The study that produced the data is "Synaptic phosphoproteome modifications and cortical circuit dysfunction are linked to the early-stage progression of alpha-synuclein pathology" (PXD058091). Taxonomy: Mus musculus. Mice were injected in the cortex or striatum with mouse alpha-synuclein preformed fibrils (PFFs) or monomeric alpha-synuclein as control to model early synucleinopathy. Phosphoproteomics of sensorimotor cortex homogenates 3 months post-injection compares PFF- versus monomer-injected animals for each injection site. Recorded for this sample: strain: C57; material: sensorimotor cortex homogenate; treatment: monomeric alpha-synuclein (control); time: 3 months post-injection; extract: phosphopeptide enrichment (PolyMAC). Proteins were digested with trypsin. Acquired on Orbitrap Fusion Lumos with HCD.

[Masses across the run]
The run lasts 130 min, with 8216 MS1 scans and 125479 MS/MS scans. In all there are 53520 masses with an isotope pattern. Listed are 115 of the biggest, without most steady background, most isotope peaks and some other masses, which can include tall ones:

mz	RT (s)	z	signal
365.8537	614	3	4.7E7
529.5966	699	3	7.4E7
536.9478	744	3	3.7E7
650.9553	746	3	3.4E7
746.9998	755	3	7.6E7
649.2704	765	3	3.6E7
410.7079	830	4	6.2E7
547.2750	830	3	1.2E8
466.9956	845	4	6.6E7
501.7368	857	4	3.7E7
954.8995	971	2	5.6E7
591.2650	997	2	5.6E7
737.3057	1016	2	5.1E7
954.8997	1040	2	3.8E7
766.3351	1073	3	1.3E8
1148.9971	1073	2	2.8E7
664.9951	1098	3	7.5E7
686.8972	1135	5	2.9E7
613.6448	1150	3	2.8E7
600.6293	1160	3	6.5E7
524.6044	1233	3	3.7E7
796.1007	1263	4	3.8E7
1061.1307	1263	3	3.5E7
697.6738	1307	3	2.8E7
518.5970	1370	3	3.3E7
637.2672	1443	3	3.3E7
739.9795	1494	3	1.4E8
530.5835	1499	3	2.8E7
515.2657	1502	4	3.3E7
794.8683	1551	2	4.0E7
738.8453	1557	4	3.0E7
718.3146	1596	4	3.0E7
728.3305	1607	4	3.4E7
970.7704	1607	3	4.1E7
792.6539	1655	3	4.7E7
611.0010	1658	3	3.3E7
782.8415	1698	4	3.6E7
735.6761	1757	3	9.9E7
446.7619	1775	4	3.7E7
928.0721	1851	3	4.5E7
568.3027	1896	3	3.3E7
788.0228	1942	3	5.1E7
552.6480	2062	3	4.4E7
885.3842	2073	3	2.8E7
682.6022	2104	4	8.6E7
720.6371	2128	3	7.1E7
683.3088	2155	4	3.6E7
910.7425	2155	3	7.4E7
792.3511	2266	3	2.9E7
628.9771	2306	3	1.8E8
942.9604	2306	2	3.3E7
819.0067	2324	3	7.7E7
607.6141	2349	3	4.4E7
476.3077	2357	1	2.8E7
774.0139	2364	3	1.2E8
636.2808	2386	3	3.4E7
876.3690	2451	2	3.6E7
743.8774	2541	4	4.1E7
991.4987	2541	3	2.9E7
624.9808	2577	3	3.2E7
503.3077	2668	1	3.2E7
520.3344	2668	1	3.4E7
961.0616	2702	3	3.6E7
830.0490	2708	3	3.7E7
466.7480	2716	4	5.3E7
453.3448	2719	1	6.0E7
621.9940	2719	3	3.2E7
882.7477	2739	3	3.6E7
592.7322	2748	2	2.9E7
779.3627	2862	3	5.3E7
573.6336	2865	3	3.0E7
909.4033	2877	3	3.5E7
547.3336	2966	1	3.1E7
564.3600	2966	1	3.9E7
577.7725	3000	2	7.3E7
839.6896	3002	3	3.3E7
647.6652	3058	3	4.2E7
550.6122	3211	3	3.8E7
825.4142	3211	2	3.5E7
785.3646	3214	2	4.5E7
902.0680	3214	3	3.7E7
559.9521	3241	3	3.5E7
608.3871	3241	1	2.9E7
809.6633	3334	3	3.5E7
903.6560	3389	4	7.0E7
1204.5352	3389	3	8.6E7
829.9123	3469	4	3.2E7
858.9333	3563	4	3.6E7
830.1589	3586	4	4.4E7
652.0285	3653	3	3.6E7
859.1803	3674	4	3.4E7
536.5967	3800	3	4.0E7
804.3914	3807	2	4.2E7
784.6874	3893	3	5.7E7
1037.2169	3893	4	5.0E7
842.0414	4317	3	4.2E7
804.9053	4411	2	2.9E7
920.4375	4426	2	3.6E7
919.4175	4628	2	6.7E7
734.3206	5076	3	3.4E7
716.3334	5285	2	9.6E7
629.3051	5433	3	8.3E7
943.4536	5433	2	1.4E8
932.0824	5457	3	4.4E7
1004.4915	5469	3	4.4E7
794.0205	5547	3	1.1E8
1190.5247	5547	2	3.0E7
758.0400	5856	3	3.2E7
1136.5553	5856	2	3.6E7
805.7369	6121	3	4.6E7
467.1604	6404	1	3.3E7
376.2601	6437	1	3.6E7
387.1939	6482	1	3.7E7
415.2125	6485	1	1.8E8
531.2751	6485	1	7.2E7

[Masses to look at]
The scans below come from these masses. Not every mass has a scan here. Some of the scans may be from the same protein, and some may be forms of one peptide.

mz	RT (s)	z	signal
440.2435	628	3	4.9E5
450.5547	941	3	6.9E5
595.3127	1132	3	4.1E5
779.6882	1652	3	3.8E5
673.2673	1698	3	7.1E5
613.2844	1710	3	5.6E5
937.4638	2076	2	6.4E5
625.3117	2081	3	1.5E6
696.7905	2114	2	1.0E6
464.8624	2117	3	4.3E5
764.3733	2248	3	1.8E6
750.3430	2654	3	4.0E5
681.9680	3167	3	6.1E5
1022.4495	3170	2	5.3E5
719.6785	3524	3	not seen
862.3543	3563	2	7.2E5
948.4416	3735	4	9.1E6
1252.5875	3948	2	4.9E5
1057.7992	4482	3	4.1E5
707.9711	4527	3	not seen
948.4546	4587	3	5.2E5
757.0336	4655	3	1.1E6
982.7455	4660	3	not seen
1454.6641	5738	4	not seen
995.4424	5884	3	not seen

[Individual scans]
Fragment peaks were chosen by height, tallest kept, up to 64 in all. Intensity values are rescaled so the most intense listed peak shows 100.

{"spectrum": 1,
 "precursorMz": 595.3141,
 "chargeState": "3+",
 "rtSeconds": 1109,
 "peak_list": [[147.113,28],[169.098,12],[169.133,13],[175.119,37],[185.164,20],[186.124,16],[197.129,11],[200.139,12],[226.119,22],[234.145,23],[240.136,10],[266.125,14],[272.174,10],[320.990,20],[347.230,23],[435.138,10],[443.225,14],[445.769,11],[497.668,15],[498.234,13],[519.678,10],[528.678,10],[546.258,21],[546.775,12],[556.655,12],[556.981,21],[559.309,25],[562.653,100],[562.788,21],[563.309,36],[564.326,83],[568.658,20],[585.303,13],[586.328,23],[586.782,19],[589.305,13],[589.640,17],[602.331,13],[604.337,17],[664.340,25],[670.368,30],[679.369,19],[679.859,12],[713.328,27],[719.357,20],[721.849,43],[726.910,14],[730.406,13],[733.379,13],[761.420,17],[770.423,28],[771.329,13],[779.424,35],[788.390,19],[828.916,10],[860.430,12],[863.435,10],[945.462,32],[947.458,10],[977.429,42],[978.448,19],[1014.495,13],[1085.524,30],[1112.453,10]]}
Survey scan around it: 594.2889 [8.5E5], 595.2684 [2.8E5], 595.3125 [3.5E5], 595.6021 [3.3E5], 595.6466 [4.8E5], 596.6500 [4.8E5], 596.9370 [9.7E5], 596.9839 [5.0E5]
Proposed sequence: KGPTRPPRPGT[+79.9663]PDLSK
Confidence in the match: 80%
Other candidates: KGPT[+79.9663]RPPRPGTPDLSK (5%)
Fragment assignments for the first candidate:
147.113: y1
234.145: y2
347.230: y3
559.309: y5
186.124: b2
445.769: b8^2
719.357: b13^2
779.424: y15-H3PO4^2
169.098: b2-NH3
564.326: b11-H3PO4^2
670.368: b13-H3PO4^2
726.910: b14-H3PO4^2
770.423: b15-H3PO4^2
562.653: parent-H3PO4^3
589.305: parent-H2O^3
589.640: parent-NH3^3

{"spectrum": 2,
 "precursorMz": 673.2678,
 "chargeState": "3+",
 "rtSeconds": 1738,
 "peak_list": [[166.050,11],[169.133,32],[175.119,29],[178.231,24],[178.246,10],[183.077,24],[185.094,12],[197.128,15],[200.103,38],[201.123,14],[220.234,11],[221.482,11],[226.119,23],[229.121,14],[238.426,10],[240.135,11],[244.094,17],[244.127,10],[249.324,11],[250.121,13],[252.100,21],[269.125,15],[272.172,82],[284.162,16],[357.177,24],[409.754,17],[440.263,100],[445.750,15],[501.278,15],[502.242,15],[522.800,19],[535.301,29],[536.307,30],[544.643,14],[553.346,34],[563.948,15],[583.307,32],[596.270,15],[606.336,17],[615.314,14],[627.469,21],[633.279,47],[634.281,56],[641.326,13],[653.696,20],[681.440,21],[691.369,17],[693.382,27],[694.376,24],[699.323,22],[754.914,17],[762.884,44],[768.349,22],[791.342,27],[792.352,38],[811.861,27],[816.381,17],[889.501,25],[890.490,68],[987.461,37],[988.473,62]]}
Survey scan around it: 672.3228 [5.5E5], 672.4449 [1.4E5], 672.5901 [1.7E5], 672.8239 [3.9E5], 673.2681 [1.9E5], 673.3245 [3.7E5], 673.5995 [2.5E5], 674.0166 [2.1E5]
Proposed sequence: AQS[+79.9663]GTDS[+79.9663]S[+79.9663]PEHKIPAPR
Confidence in the match: 50%
Other candidates: AQS[+79.9663]GT[+79.9663]DSS[+79.9663]PEHKIPAPR (20%); AQSGT[+79.9663]DS[+79.9663]S[+79.9663]PEHKIPAPR (15%); AQS[+79.9663]GT[+79.9663]DS[+79.9663]SPEHKIPAPR (10%)
Fragment assignments for the first candidate:
175.119: y1
272.172: y2
440.263: y4
553.346: y5
681.440: y6
409.754: y7^2
522.800: y9^2
200.103: b2
183.077: b2-NH3
269.125: b3-H3PO4

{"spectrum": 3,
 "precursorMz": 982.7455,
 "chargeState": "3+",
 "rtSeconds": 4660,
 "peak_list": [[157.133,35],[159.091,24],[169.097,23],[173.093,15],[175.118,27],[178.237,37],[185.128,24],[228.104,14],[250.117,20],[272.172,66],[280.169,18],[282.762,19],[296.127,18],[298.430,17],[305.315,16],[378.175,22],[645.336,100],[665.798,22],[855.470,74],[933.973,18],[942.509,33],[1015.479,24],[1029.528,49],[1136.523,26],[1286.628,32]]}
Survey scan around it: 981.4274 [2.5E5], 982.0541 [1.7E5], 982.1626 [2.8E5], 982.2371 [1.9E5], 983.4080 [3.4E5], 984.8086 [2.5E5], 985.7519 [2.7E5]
Proposed sequence: ALAT[+79.9663]PSTPPNS[+79.9663]PAQS[+79.9663]PC[+57.0215]SSPLPFEPR
Confidence in the match: 25%
Other candidates: ALATPST[+79.9663]PPNS[+79.9663]PAQS[+79.9663]PC[+57.0215]SSPLPFEPR (15%); ALAT[+79.9663]PST[+79.9663]PPNSPAQS[+79.9663]PC[+57.0215]SSPLPFEPR (15%); ALAT[+79.9663]PST[+79.9663]PPNS[+79.9663]PAQSPC[+57.0215]SSPLPFEPR (10%)
Fragment assignments for the first candidate:
175.118: y1
272.172: y2
645.336: y5
855.470: y7
942.509: y8
1029.528: y9
1286.628: y11
185.128: b2
157.133: a2
169.097: int(PA)

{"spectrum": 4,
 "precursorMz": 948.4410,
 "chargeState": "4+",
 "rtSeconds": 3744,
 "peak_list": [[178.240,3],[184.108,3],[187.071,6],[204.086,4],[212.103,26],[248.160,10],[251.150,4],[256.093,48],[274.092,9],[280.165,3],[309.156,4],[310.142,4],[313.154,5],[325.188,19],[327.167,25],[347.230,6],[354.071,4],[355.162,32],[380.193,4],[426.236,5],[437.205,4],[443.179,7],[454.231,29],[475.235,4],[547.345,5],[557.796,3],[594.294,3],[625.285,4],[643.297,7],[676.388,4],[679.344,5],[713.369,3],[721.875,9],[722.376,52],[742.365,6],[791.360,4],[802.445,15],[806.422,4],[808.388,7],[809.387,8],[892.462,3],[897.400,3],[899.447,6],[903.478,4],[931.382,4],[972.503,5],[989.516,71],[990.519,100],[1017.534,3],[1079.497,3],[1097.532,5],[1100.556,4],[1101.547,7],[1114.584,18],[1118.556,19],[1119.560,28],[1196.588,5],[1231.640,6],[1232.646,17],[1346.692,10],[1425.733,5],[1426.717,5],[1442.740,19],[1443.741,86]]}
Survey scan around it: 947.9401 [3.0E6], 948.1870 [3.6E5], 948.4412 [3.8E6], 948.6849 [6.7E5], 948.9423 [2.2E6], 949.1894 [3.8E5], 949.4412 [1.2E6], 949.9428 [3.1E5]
Proposed sequence: EIHDVAGDGDSLGS[+79.9663]PGPTRS[+79.9663]PSLGNVPNTPASTISAR at M+1
Confidence in the match: 25%
Other candidates: EIHDVAGDGDS[+79.9663]LGSPGPTRS[+79.9663]PSLGNVPNTPASTISAR at M+1 (10%); EIHDVAGDGDSLGS[+79.9663]PGPTRSPS[+79.9663]LGNVPNTPASTISAR at M+1 (5%); EIHDVAGDGDS[+79.9663]LGS[+79.9663]PGPTRSPSLGNVPNTPASTISAR at M+1 (5%)
Fragment assignments for the first candidate:
802.445: y8
1017.534: y10
1114.584: y11
557.796: y11^2
380.193: b3
594.294: b5

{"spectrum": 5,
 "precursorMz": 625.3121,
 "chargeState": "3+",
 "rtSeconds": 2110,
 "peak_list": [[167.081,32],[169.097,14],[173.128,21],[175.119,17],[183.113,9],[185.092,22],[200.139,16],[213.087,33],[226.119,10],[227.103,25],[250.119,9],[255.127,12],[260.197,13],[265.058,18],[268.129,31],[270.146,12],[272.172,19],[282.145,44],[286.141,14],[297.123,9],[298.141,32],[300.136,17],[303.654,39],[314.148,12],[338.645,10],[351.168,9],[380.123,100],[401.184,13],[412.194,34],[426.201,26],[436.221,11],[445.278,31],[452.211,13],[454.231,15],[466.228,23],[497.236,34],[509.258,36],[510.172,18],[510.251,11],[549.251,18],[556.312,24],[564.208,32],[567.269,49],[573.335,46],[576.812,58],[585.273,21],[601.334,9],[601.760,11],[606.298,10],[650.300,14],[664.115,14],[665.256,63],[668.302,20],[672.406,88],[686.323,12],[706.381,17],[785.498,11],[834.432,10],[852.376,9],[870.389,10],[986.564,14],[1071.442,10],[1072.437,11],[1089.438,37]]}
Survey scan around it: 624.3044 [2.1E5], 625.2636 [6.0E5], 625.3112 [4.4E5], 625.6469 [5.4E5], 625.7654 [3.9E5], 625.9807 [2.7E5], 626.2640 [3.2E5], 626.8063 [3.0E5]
Proposed sequence: ARDS[+79.9663]PPPSSNIVQGQIK
Confidence in the match: 99%
Other candidates: n/a
Fragment assignments:
260.197: y2
445.278: y4
573.335: y5
672.406: y6
785.498: y7
986.564: y9
510.172: b4
1089.438: b10
601.760: b11^2
556.312: y5-NH3
412.194: b4-H3PO4
255.127: b5-H3PO4^2
606.298: b6-H3PO4
303.654: b6-H3PO4^2
282.145: int(PPS)
314.148: int(QGQ)
466.228: int(PPPSS)

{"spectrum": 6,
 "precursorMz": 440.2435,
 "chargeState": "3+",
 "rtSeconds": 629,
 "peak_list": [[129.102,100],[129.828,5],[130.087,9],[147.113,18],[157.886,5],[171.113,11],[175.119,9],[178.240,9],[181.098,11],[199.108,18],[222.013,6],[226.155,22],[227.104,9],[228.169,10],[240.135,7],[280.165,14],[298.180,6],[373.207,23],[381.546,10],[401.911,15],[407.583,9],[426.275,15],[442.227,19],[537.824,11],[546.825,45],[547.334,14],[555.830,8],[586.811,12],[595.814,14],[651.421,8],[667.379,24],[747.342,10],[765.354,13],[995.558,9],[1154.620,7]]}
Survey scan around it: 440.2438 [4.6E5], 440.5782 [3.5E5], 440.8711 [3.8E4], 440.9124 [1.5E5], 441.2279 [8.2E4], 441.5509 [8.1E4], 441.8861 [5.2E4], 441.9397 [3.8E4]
Proposed sequence: KPTVKPKS[+79.9663]PEK
Confidence in the match: 99%
Other candidates: n/a
Fragment assignments:
147.113: y1
373.207: y3
765.354: y6
595.814: y10^2
226.155: b2
426.275: b4
651.421: b6
586.811: b10^2
129.102: y1-H2O
130.087: y1-NH3
442.227: y4-H3PO4
667.379: y6-H3PO4
747.342: y6-H2O
546.825: y10-H3PO4^2
537.824: b10-H3PO4^2
407.583: parent-H3PO4^3
171.113: int(PT-CO)
181.098: int(PT-H2O)
199.108: int(PT)
227.104: int(PE)
228.169: int(VK)

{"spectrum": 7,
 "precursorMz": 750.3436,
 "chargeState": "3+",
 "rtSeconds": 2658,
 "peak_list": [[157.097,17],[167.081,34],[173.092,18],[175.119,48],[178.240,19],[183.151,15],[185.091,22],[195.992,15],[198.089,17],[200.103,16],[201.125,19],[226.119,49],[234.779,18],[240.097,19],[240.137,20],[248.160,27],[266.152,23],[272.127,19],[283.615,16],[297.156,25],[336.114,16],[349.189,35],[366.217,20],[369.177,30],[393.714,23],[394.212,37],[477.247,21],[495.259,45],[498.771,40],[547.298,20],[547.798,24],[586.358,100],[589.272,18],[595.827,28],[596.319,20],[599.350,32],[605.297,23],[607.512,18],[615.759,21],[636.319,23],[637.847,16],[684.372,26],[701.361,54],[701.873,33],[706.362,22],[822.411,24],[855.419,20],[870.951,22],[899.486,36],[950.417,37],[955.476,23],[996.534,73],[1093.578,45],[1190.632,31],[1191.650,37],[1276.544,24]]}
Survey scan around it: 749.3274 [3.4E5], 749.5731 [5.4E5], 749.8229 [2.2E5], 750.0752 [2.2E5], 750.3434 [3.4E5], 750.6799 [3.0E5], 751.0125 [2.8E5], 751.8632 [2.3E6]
Proposed sequence: GAS[+79.9663]PVTPSTT[+79.9663]PPPPTDPQLTK
Confidence in the match: 35%
Other candidates: GAS[+79.9663]PVTPS[+79.9663]TTPPPPTDPQLTK (20%); GAS[+79.9663]PVTPST[+79.9663]TPPPPTDPQLTK (15%); GASPVT[+79.9663]PSTT[+79.9663]PPPPTDPQLTK (5%)
Fragment assignments for the first candidate:
248.160: y2
586.358: y5
899.486: y8
996.534: y9
498.771: y9^2
1093.578: y10
547.298: y10^2
1190.632: y11
595.827: y11^2
198.089: b3-H3PO4
394.212: b5-H3PO4
495.259: b6-H3PO4
605.297: int(PPPPTD)
547.798: y10^2 M+1

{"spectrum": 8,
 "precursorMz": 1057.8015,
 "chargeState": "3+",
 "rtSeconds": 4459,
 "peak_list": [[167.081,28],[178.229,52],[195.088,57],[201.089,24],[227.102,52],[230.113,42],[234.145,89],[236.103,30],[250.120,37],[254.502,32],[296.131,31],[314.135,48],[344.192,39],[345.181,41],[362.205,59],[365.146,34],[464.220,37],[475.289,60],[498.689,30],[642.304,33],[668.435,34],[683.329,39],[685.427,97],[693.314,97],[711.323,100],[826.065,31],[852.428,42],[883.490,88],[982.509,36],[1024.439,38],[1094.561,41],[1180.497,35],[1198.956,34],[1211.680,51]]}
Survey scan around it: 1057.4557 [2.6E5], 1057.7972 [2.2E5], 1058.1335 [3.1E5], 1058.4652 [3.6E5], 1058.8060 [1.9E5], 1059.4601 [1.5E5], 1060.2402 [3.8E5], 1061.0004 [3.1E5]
Proposed sequence: GHTQTWPDTSS[+79.9663]PEVMQTQVES[+79.9663]PLLQSK
Confidence in the match: 60%
Other candidates: GHTQTWPDTS[+79.9663]SPEVMQTQVES[+79.9663]PLLQSK (25%)
Fragment assignments for the first candidate:
234.145: y2
362.205: y3
475.289: y4
685.427: y6
852.428: y7
195.088: b2
711.323: b6
1024.439: b9
344.192: y3-H2O
345.181: y3-NH3
883.490: y8-H3PO4
1211.680: y11-H3PO4
693.314: b6-H2O
1180.497: b11-H3PO4
683.329: a6
227.102: int(PE)
230.113: int(TQ)
314.135: int(PDT)

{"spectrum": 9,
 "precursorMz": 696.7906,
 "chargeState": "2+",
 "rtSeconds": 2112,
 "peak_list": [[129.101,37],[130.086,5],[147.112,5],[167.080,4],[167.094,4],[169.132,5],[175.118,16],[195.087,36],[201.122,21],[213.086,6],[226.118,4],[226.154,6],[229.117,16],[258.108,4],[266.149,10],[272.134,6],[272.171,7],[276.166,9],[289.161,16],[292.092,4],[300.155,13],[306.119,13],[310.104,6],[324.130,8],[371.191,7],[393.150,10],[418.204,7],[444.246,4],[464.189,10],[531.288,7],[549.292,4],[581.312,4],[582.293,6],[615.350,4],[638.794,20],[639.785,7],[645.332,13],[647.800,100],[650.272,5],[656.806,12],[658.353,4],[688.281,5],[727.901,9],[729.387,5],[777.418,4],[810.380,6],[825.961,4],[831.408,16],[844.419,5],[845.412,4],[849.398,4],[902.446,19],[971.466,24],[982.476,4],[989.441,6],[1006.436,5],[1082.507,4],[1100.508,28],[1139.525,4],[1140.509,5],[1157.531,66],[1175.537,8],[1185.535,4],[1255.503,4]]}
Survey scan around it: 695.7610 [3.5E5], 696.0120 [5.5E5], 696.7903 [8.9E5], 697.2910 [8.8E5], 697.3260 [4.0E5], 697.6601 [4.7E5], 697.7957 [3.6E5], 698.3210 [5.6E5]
Proposed sequence: HGES[+79.9663]AWNLENR
Confidence in the match: 99%
Other candidates: n/a
Fragment assignments:
175.118: y1
289.161: y2
418.204: y3
531.288: y4
645.332: y5
831.408: y6
902.446: y7
1255.503: y10
195.087: b2
324.130: b3
272.134: y2-NH3
971.466: y8-H3PO4
1100.508: y9-H3PO4
1157.531: y10-H3PO4
306.119: b3-H2O
393.150: b4-H3PO4
464.189: b5-H3PO4
650.272: b6-H3PO4
1006.436: b9-H3PO4
167.094: a2
647.800: parent-H3PO4^2

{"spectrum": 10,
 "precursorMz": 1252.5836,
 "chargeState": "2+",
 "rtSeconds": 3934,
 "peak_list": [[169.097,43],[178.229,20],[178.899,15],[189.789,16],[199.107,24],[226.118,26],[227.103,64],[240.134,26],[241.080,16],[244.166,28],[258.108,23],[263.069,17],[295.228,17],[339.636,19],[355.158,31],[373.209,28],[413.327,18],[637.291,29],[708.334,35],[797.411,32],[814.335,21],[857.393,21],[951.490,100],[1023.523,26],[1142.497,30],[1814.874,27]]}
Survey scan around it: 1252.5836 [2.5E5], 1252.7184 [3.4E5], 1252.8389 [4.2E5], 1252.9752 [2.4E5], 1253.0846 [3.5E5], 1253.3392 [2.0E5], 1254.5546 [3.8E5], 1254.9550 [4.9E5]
Proposed sequence: unknown

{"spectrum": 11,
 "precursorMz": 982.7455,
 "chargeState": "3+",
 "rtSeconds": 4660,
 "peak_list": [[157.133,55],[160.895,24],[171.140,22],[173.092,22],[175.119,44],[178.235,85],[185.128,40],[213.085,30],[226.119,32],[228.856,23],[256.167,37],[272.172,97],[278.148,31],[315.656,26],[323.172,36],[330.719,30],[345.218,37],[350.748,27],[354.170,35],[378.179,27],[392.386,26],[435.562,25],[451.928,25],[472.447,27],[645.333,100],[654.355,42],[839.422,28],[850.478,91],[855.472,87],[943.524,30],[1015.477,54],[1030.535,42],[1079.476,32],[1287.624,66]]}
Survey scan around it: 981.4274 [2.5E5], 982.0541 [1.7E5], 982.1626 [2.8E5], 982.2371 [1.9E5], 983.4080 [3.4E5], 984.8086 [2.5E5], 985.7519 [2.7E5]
Proposed sequence: unassigned

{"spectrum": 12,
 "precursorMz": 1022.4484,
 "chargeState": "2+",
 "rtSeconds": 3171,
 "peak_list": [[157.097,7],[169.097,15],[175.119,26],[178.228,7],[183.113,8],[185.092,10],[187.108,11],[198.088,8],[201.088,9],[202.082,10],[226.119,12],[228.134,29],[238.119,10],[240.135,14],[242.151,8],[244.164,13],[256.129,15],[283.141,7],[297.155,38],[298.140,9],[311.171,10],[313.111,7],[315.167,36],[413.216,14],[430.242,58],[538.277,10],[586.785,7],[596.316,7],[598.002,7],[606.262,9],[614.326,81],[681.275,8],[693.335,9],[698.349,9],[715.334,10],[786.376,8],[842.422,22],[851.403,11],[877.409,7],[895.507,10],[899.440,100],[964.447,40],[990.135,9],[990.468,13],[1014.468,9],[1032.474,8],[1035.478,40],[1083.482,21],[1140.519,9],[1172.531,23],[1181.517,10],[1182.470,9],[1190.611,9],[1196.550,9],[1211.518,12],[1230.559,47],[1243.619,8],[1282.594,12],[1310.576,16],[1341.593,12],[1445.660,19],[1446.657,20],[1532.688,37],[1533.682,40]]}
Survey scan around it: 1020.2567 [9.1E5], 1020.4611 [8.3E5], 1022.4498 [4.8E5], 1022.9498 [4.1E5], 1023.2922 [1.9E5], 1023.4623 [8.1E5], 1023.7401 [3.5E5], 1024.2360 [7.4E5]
Proposed sequence: INSVSSQFS[+79.9663]DGPMPSPSAR
Confidence in the match: 99%
Other candidates: n/a
Fragment assignments:
175.119: y1
430.242: y4
614.326: y6
842.422: y8
899.440: y9
1014.468: y10
228.134: b2
315.167: b3
413.216: y4-NH3
596.316: y6-H2O
1083.482: y11-H3PO4
1230.559: y12-H3PO4
1445.660: y14-H3PO4
1532.688: y15-H3PO4
297.155: b3-H2O
298.140: b3-NH3
698.349: b7-H2O
157.097: int(PS-CO)
169.097: int(SV-H2O)
185.092: int(PS)
187.108: int(SV)
202.082: int(NS)
238.119: int(PSA-H2O)
256.129: int(PSA)
1446.657: y14-H3PO4 M+1
1533.682: y15-H3PO4 M+1

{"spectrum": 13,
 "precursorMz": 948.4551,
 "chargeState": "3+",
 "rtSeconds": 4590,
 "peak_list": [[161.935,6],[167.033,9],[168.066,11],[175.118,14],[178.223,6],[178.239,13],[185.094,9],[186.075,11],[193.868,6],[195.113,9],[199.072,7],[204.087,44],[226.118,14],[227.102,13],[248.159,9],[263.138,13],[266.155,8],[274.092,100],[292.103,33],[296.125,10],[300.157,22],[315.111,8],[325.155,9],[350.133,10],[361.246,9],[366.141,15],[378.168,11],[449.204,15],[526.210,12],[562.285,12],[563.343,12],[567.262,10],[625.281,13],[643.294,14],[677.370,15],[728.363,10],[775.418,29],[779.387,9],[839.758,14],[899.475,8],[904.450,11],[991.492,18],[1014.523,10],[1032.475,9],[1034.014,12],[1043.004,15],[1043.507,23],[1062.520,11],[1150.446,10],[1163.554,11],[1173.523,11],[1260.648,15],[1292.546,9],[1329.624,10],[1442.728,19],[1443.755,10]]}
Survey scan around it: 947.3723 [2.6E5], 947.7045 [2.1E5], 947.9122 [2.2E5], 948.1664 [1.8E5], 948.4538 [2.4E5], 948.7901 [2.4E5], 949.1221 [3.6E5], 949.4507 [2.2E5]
Proposed sequence: LADYVVPGC[+57.0215]QTVLS[+79.9663]PTASEPDTTLTK
Confidence in the match: 85%
Other candidates: n/a
Fragment assignments:
248.159: y2
361.246: y3
563.343: y5
775.418: y7
904.450: y8
991.492: y9
1062.520: y10
1260.648: y12
300.157: b3
562.285: b5
1442.728: y14-H3PO4
1043.004: y20-H3PO4^2
315.111: int(PGC[+57.0215])
350.133: int(ADY)
378.168: int(DYV)
449.204: int(ADYV)
1043.507: y20-H3PO4^2 M+1

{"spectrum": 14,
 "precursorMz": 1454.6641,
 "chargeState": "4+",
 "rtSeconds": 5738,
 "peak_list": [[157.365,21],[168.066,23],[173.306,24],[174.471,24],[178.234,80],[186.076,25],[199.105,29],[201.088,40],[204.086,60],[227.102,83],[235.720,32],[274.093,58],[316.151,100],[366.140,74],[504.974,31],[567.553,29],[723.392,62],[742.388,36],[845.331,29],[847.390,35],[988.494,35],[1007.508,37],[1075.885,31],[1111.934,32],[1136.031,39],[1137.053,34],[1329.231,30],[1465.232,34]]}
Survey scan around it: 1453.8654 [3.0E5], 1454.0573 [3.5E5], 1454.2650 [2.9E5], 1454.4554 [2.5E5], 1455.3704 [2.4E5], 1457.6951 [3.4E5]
Proposed sequence: unidentified

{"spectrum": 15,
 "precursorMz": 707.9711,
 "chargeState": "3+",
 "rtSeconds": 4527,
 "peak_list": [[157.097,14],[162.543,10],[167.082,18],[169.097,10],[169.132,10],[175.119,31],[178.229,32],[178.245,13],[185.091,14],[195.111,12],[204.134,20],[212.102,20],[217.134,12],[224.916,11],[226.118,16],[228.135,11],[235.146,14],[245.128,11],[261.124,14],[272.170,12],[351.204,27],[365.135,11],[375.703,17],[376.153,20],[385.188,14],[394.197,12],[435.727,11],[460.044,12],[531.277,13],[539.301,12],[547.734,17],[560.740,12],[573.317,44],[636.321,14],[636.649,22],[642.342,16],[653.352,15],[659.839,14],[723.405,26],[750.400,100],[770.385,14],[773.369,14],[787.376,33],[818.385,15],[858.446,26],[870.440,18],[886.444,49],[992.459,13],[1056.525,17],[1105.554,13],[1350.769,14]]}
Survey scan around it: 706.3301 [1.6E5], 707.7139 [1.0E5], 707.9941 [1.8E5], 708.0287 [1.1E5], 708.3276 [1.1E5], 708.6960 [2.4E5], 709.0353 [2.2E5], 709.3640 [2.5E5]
Proposed sequence: MDRPSISVTS[+79.9663]PMS[+79.9663]PGMLR
Confidence in the match: 85%
Other candidates: MDRPSISVT[+79.9663]SPMS[+79.9663]PGMLR (5%)
Fragment assignments for the first candidate:
175.119: y1
573.317: y5
787.376: b7
886.444: b8
642.342: y6-H3PO4
870.440: y8-H3PO4
385.188: b7-H2O^2
858.446: a8

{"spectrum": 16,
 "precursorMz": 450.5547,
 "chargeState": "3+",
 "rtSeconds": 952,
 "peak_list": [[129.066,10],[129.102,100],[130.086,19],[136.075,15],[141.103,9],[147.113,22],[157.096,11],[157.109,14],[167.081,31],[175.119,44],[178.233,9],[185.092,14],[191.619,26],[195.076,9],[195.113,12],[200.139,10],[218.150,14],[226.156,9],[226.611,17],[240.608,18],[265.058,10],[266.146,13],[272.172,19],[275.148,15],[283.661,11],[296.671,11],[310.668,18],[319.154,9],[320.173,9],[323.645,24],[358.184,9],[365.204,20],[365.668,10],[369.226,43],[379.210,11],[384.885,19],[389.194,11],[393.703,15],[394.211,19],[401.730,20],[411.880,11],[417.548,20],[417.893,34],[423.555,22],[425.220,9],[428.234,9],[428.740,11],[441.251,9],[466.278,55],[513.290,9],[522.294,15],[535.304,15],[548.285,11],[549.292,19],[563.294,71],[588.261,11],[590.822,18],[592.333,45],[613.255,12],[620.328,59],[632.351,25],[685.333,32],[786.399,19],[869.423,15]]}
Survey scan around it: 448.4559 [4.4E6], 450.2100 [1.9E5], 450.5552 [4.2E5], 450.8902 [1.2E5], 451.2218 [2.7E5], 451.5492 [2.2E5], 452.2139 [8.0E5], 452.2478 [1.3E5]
Proposed sequence: AHRPSAPS[+79.9663]PPPR
Confidence in the match: 99%
Other candidates: n/a
Fragment assignments:
175.119: y1
272.172: y2
369.226: y3
466.278: y4
365.668: y6^2
365.204: b3
549.292: b5
275.148: b5^2
620.328: b6
310.668: b6^2
157.109: y1-H2O
535.304: y5-H3PO4
632.351: y6-H3PO4
522.294: y10-H3PO4^2
590.822: y11-H3PO4^2
266.146: b5-H2O^2
786.399: b8-H3PO4
393.703: b8-H3PO4^2
592.333: a6
417.893: parent-H3PO4^3

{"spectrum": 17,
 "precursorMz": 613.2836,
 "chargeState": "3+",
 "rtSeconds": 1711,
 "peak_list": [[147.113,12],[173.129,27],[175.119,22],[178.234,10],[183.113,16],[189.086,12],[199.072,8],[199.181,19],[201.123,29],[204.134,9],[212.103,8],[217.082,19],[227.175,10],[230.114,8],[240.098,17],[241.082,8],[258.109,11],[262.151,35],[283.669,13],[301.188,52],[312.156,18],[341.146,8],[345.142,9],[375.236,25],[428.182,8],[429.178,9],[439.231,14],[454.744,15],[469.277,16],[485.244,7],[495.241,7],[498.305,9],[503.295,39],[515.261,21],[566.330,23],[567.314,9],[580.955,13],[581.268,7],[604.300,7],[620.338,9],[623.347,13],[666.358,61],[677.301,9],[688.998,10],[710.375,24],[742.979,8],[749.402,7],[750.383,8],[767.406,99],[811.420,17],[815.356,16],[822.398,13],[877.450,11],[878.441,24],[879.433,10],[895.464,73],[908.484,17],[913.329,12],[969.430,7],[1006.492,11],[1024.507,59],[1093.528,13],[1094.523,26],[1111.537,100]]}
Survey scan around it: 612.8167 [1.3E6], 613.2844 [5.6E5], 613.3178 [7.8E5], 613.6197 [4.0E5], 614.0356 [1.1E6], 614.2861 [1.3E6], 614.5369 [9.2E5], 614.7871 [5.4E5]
Proposed sequence: QESFT[+79.9663]KEPTSGPPAPGK
Confidence in the match: 80%
Other candidates: QES[+79.9663]FTKEPTSGPPAPGK (15%)
Fragment assignments for the first candidate:
147.113: y1
204.134: y2
301.188: y3
469.277: y5
566.330: y6
283.669: y6^2
623.347: y7
710.375: y8
908.484: y10
454.744: y10^2
258.109: b2
345.142: b3
240.098: b2-H2O
241.082: b2-NH3
913.329: b7-NH3
230.114: a2
Likely interfering peptide: ISEQTYQLSR, charge 2, m/z 612.82; its peaks: y1 175.119, b2 201.123, y2 262.151, y3 375.236, y4 503.295, y5 666.358, y6 767.406, y7 895.464, y8 1024.507, y9 1111.537

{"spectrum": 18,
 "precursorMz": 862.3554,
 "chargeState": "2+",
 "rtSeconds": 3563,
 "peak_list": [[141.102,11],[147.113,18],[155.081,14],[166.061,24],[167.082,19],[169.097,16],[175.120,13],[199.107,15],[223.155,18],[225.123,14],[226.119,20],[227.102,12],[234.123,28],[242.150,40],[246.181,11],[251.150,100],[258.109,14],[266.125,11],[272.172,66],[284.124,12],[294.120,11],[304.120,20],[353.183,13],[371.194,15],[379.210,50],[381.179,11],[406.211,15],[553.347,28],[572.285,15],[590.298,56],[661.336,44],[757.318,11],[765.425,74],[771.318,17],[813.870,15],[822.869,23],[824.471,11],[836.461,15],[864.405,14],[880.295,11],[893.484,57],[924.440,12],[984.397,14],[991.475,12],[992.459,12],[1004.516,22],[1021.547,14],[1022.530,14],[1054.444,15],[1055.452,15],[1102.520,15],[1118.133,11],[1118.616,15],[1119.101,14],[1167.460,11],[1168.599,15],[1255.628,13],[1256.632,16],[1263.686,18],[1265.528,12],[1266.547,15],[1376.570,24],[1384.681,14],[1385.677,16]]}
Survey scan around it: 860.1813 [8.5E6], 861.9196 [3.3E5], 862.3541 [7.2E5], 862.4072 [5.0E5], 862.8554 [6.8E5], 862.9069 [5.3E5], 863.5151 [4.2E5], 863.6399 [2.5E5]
Proposed sequence: LHQVY[+79.9663]FDAPS[+79.9663]C[+57.0215]VK
Confidence in the match: 99%
Other candidates: n/a
Fragment assignments:
147.113: y1
246.181: y2
406.211: y3
251.150: b2
379.210: b3
1054.444: b8
572.285: y5-H3PO4
223.155: a2
1055.452: b8 M+1

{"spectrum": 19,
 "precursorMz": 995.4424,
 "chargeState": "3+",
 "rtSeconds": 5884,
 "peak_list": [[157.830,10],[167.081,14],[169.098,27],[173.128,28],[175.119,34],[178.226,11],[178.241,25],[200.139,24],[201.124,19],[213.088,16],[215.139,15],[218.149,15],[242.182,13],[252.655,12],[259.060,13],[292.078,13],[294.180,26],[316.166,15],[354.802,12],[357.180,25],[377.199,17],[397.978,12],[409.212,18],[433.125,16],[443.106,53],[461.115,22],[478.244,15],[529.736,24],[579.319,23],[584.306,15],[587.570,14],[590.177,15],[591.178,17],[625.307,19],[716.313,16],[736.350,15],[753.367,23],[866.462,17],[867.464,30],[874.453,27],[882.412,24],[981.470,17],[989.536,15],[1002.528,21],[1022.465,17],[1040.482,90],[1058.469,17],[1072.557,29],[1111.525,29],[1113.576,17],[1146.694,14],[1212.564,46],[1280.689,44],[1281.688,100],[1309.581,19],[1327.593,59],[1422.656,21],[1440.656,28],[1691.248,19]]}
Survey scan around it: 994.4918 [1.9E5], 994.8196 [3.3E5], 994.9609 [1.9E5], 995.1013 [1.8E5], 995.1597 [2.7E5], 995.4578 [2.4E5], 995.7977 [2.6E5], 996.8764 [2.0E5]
Proposed sequence: [-17.0265]-QVGVDC[+57.0215]QQC[+57.0215]MLEILDTAGTEQFTAMR
Confidence in the match: 90%
Other candidates: n/a
Fragment assignments:
175.119: y1
377.199: y3
478.244: y4
625.307: y5
753.367: y6
882.412: y7
1040.482: y9
1111.525: y10
1212.564: y11
1327.593: y12
1440.656: y13
1309.581: y22^2
736.350: y6-NH3
1022.465: y9-H2O
1422.656: y13-H2O

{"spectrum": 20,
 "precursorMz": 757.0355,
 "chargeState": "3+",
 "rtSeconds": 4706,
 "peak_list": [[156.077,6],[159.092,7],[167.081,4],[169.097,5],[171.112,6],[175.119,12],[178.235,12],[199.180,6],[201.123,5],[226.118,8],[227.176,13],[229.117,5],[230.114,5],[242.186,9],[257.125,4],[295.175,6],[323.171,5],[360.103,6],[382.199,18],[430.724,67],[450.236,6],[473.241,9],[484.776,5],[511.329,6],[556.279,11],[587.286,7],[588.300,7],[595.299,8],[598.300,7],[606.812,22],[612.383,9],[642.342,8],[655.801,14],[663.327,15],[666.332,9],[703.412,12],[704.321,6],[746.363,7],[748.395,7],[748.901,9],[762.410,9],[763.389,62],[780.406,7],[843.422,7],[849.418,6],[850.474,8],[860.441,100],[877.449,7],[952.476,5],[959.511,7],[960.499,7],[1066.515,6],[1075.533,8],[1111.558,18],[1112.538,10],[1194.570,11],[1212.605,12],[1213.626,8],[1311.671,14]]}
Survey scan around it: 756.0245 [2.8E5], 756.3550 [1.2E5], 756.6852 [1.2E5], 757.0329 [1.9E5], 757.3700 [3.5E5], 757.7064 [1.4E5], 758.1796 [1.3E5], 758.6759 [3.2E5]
Proposed sequence: KLS[+79.9663]TKEALDEDVPPASFWR
Confidence in the match: 55%
Other candidates: KLST[+79.9663]KEALDEDVPPASFWR (35%)
Fragment assignments for the first candidate:
175.119: y1
595.299: y4
666.332: y5
763.389: y6
382.199: y6^2
860.441: y7
430.724: y7^2
959.511: y8
242.186: b2
1066.515: b9
655.801: b11^2
746.363: y6-NH3
843.422: y7-NH3
484.776: b9-H3PO4^2
1212.605: b11-H3PO4
606.812: b11-H3PO4^2
1311.671: b12-H3PO4
169.097: int(PA)
201.123: int(LD-CO)
229.117: int(LD)
360.103: int(DED)
159.092: W immonium

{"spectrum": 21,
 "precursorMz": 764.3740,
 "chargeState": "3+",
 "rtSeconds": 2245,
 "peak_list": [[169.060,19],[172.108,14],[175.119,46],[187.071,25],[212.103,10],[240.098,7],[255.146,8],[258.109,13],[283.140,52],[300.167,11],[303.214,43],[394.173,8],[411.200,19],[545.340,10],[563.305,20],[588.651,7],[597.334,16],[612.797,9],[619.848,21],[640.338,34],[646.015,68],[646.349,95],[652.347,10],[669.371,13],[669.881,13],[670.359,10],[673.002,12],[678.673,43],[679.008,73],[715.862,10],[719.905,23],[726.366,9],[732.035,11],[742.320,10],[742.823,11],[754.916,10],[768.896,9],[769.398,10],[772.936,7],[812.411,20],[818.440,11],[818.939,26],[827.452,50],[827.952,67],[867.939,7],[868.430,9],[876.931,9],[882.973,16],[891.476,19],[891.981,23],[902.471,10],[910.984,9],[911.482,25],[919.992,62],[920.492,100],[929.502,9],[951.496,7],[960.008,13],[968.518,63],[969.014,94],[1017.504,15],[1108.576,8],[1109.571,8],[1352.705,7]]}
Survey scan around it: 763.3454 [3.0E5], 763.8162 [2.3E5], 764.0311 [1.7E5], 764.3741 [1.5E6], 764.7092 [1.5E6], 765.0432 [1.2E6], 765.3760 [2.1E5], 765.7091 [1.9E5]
Proposed sequence: EGAPGQQSTVLPREES[+79.9663]LEKR
Confidence in the match: 99%
Other candidates: n/a
Fragment assignments:
175.119: y1
303.214: y2
545.340: y4
768.896: y12^2
812.411: y13^2
1017.504: y17^2
678.673: y17^3
187.071: b2
258.109: b3
563.305: y9-H3PO4^2
619.848: y10-H3PO4^2
719.905: y12-H3PO4^2
827.452: y14-H3PO4^2
891.476: y15-H3PO4^2
919.992: y16-H3PO4^2
968.518: y17-H3PO4^2
169.060: b2-H2O
240.098: b3-H2O
394.173: b5-H2O
652.347: b13-H2O^2
283.140: int(PGQ)
411.200: int(PGQQ)
679.008: y17^3 M+1
769.398: y12^2 M+1
827.952: y14-H3PO4^2 M+1
891.981: y15-H3PO4^2 M+1
920.492: y16-H3PO4^2 M+1
969.014: y17-H3PO4^2 M+1

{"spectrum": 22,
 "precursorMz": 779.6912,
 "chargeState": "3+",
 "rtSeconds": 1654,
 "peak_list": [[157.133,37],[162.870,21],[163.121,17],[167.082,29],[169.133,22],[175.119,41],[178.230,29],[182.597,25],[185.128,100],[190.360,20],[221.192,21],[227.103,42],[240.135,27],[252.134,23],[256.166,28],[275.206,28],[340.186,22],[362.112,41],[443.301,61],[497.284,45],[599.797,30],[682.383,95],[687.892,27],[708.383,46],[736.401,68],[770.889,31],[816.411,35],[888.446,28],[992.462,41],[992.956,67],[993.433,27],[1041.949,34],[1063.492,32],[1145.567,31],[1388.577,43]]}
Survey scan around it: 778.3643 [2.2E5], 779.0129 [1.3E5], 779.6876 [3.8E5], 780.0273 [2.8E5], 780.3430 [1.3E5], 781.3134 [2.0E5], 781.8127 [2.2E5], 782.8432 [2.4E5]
Proposed sequence: IAAPELQKGDS[+79.9663]DSEEDEPAKK
Confidence in the match: 45%
Other candidates: IAAPELQKGDSDS[+79.9663]EEDEPAKK (45%)
Fragment assignments for the first candidate:
275.206: y2
443.301: y4
816.411: y7
185.128: b2
256.166: b3
1388.577: y13-H3PO4
992.462: y18-H3PO4^2
1063.492: y20-H3PO4^2
157.133: a2
240.135: int(AAP)
340.186: int(PEL)
992.956: y18-H3PO4^2 M+1

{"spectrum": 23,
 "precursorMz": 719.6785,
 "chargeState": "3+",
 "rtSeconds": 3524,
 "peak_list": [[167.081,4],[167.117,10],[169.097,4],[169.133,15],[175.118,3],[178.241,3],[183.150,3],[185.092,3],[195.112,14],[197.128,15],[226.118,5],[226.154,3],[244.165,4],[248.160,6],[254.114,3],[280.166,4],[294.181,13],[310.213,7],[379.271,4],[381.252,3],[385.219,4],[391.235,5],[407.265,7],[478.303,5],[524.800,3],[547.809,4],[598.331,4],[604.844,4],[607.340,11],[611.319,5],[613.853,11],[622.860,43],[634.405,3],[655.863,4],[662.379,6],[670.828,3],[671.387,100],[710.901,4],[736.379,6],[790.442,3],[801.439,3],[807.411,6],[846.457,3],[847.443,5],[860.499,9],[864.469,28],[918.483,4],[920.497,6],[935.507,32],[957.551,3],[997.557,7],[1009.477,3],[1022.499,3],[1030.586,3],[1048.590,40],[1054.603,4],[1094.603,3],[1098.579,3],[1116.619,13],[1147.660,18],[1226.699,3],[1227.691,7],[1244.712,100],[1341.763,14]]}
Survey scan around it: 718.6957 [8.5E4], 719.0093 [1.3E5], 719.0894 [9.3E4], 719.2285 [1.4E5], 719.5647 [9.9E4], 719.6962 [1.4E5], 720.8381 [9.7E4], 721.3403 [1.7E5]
Proposed sequence: no confident match

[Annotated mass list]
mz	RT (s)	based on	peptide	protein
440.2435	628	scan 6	KPTVKPKS[+79.9663]PEK	Hectd4
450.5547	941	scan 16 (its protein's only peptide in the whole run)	AHRPSAPS[+79.9663]PPPR	Lysmd2 (rests on one peptide)
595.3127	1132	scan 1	KGPTRPPRPGT[+79.9663]PDLSK (site uncertain)	Wdr7
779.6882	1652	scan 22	IAAPELQKGDS[+79.9663]DSEEDEPAKK (site uncertain)	Prcc
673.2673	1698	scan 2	AQS[+79.9663]GTDS[+79.9663]S[+79.9663]PEHKIPAPR (site uncertain)	Srrm2
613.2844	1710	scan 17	QESFT[+79.9663]KEPTSGPPAPGK (site uncertain)	Cep170b
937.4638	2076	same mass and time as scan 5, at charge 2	ARDS[+79.9663]PPPSSNIVQGQIK	Wdr7
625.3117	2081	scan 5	ARDS[+79.9663]PPPSSNIVQGQIK	Wdr7
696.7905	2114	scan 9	HGES[+79.9663]AWNLENR	Pgam1
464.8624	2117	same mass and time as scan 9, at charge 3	HGES[+79.9663]AWNLENR	Pgam1
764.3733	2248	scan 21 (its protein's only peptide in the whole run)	EGAPGQQSTVLPREES[+79.9663]LEKR	Map7d2 (rests on one peptide)
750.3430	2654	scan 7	GAS[+79.9663]PVTPSTT[+79.9663]PPPPTDPQLTK (only a guess)	Cep170b, if the peptide is right
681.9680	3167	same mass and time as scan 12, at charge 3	INSVSSQFS[+79.9663]DGPMPSPSAR	Ptprn2
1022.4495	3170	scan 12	INSVSSQFS[+79.9663]DGPMPSPSAR	Ptprn2
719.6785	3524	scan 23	no label	-
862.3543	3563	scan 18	LHQVY[+79.9663]FDAPS[+79.9663]C[+57.0215]VK	Syp
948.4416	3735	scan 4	EIHDVAGDGDSLGS[+79.9663]PGPTRS[+79.9663]PSLGNVPNTPASTISAR at M+1 (only a guess)	Cep170b, if the peptide is right
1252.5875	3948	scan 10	no label	-
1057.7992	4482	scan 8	GHTQTWPDTSS[+79.9663]PEVMQTQVES[+79.9663]PLLQSK (site uncertain)	Srrm2
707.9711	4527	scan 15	MDRPSISVTS[+79.9663]PMS[+79.9663]PGMLR (site uncertain)	Rims2
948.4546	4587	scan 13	LADYVVPGC[+57.0215]QTVLS[+79.9663]PTASEPDTTLTK	Hectd4
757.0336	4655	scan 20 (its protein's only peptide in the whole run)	KLS[+79.9663]TKEALDEDVPPASFWR (site uncertain)	Abcb1a (rests on one peptide)
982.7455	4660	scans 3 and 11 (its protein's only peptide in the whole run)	ALAT[+79.9663]PSTPPNS[+79.9663]PAQS[+79.9663]PC[+57.0215]SSPLPFEPR (only a guess)	Trak2, if the peptide is right (rests on one peptide)
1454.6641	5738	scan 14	no label	-
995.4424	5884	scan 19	[-17.0265]-QVGVDC[+57.0215]QQC[+57.0215]MLEILDTAGTEQFTAMR	a variant or close relative of Rap1a

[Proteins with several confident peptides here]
- Scans 1 and 5: 2 peptides of WD repeat-containing protein 7 (Wdr7, Q920I9). These scans cover residues 916-948 of its 1489 residues.
- Scans 2 and 8: 2 peptides of Serine/arginine repetitive matrix protein 2 (Srrm2, Q8BTI8). These scans cover residues 1028-1054 and 1570-1586 of its 2703 residues.
- Scans 6 and 13: 2 peptides of HECT domain E3 ubiquitin protein ligase 4 (Hectd4, E9Q2E4). These scans cover residues 1903-1928 and 3797-3807 of its 4418 residues.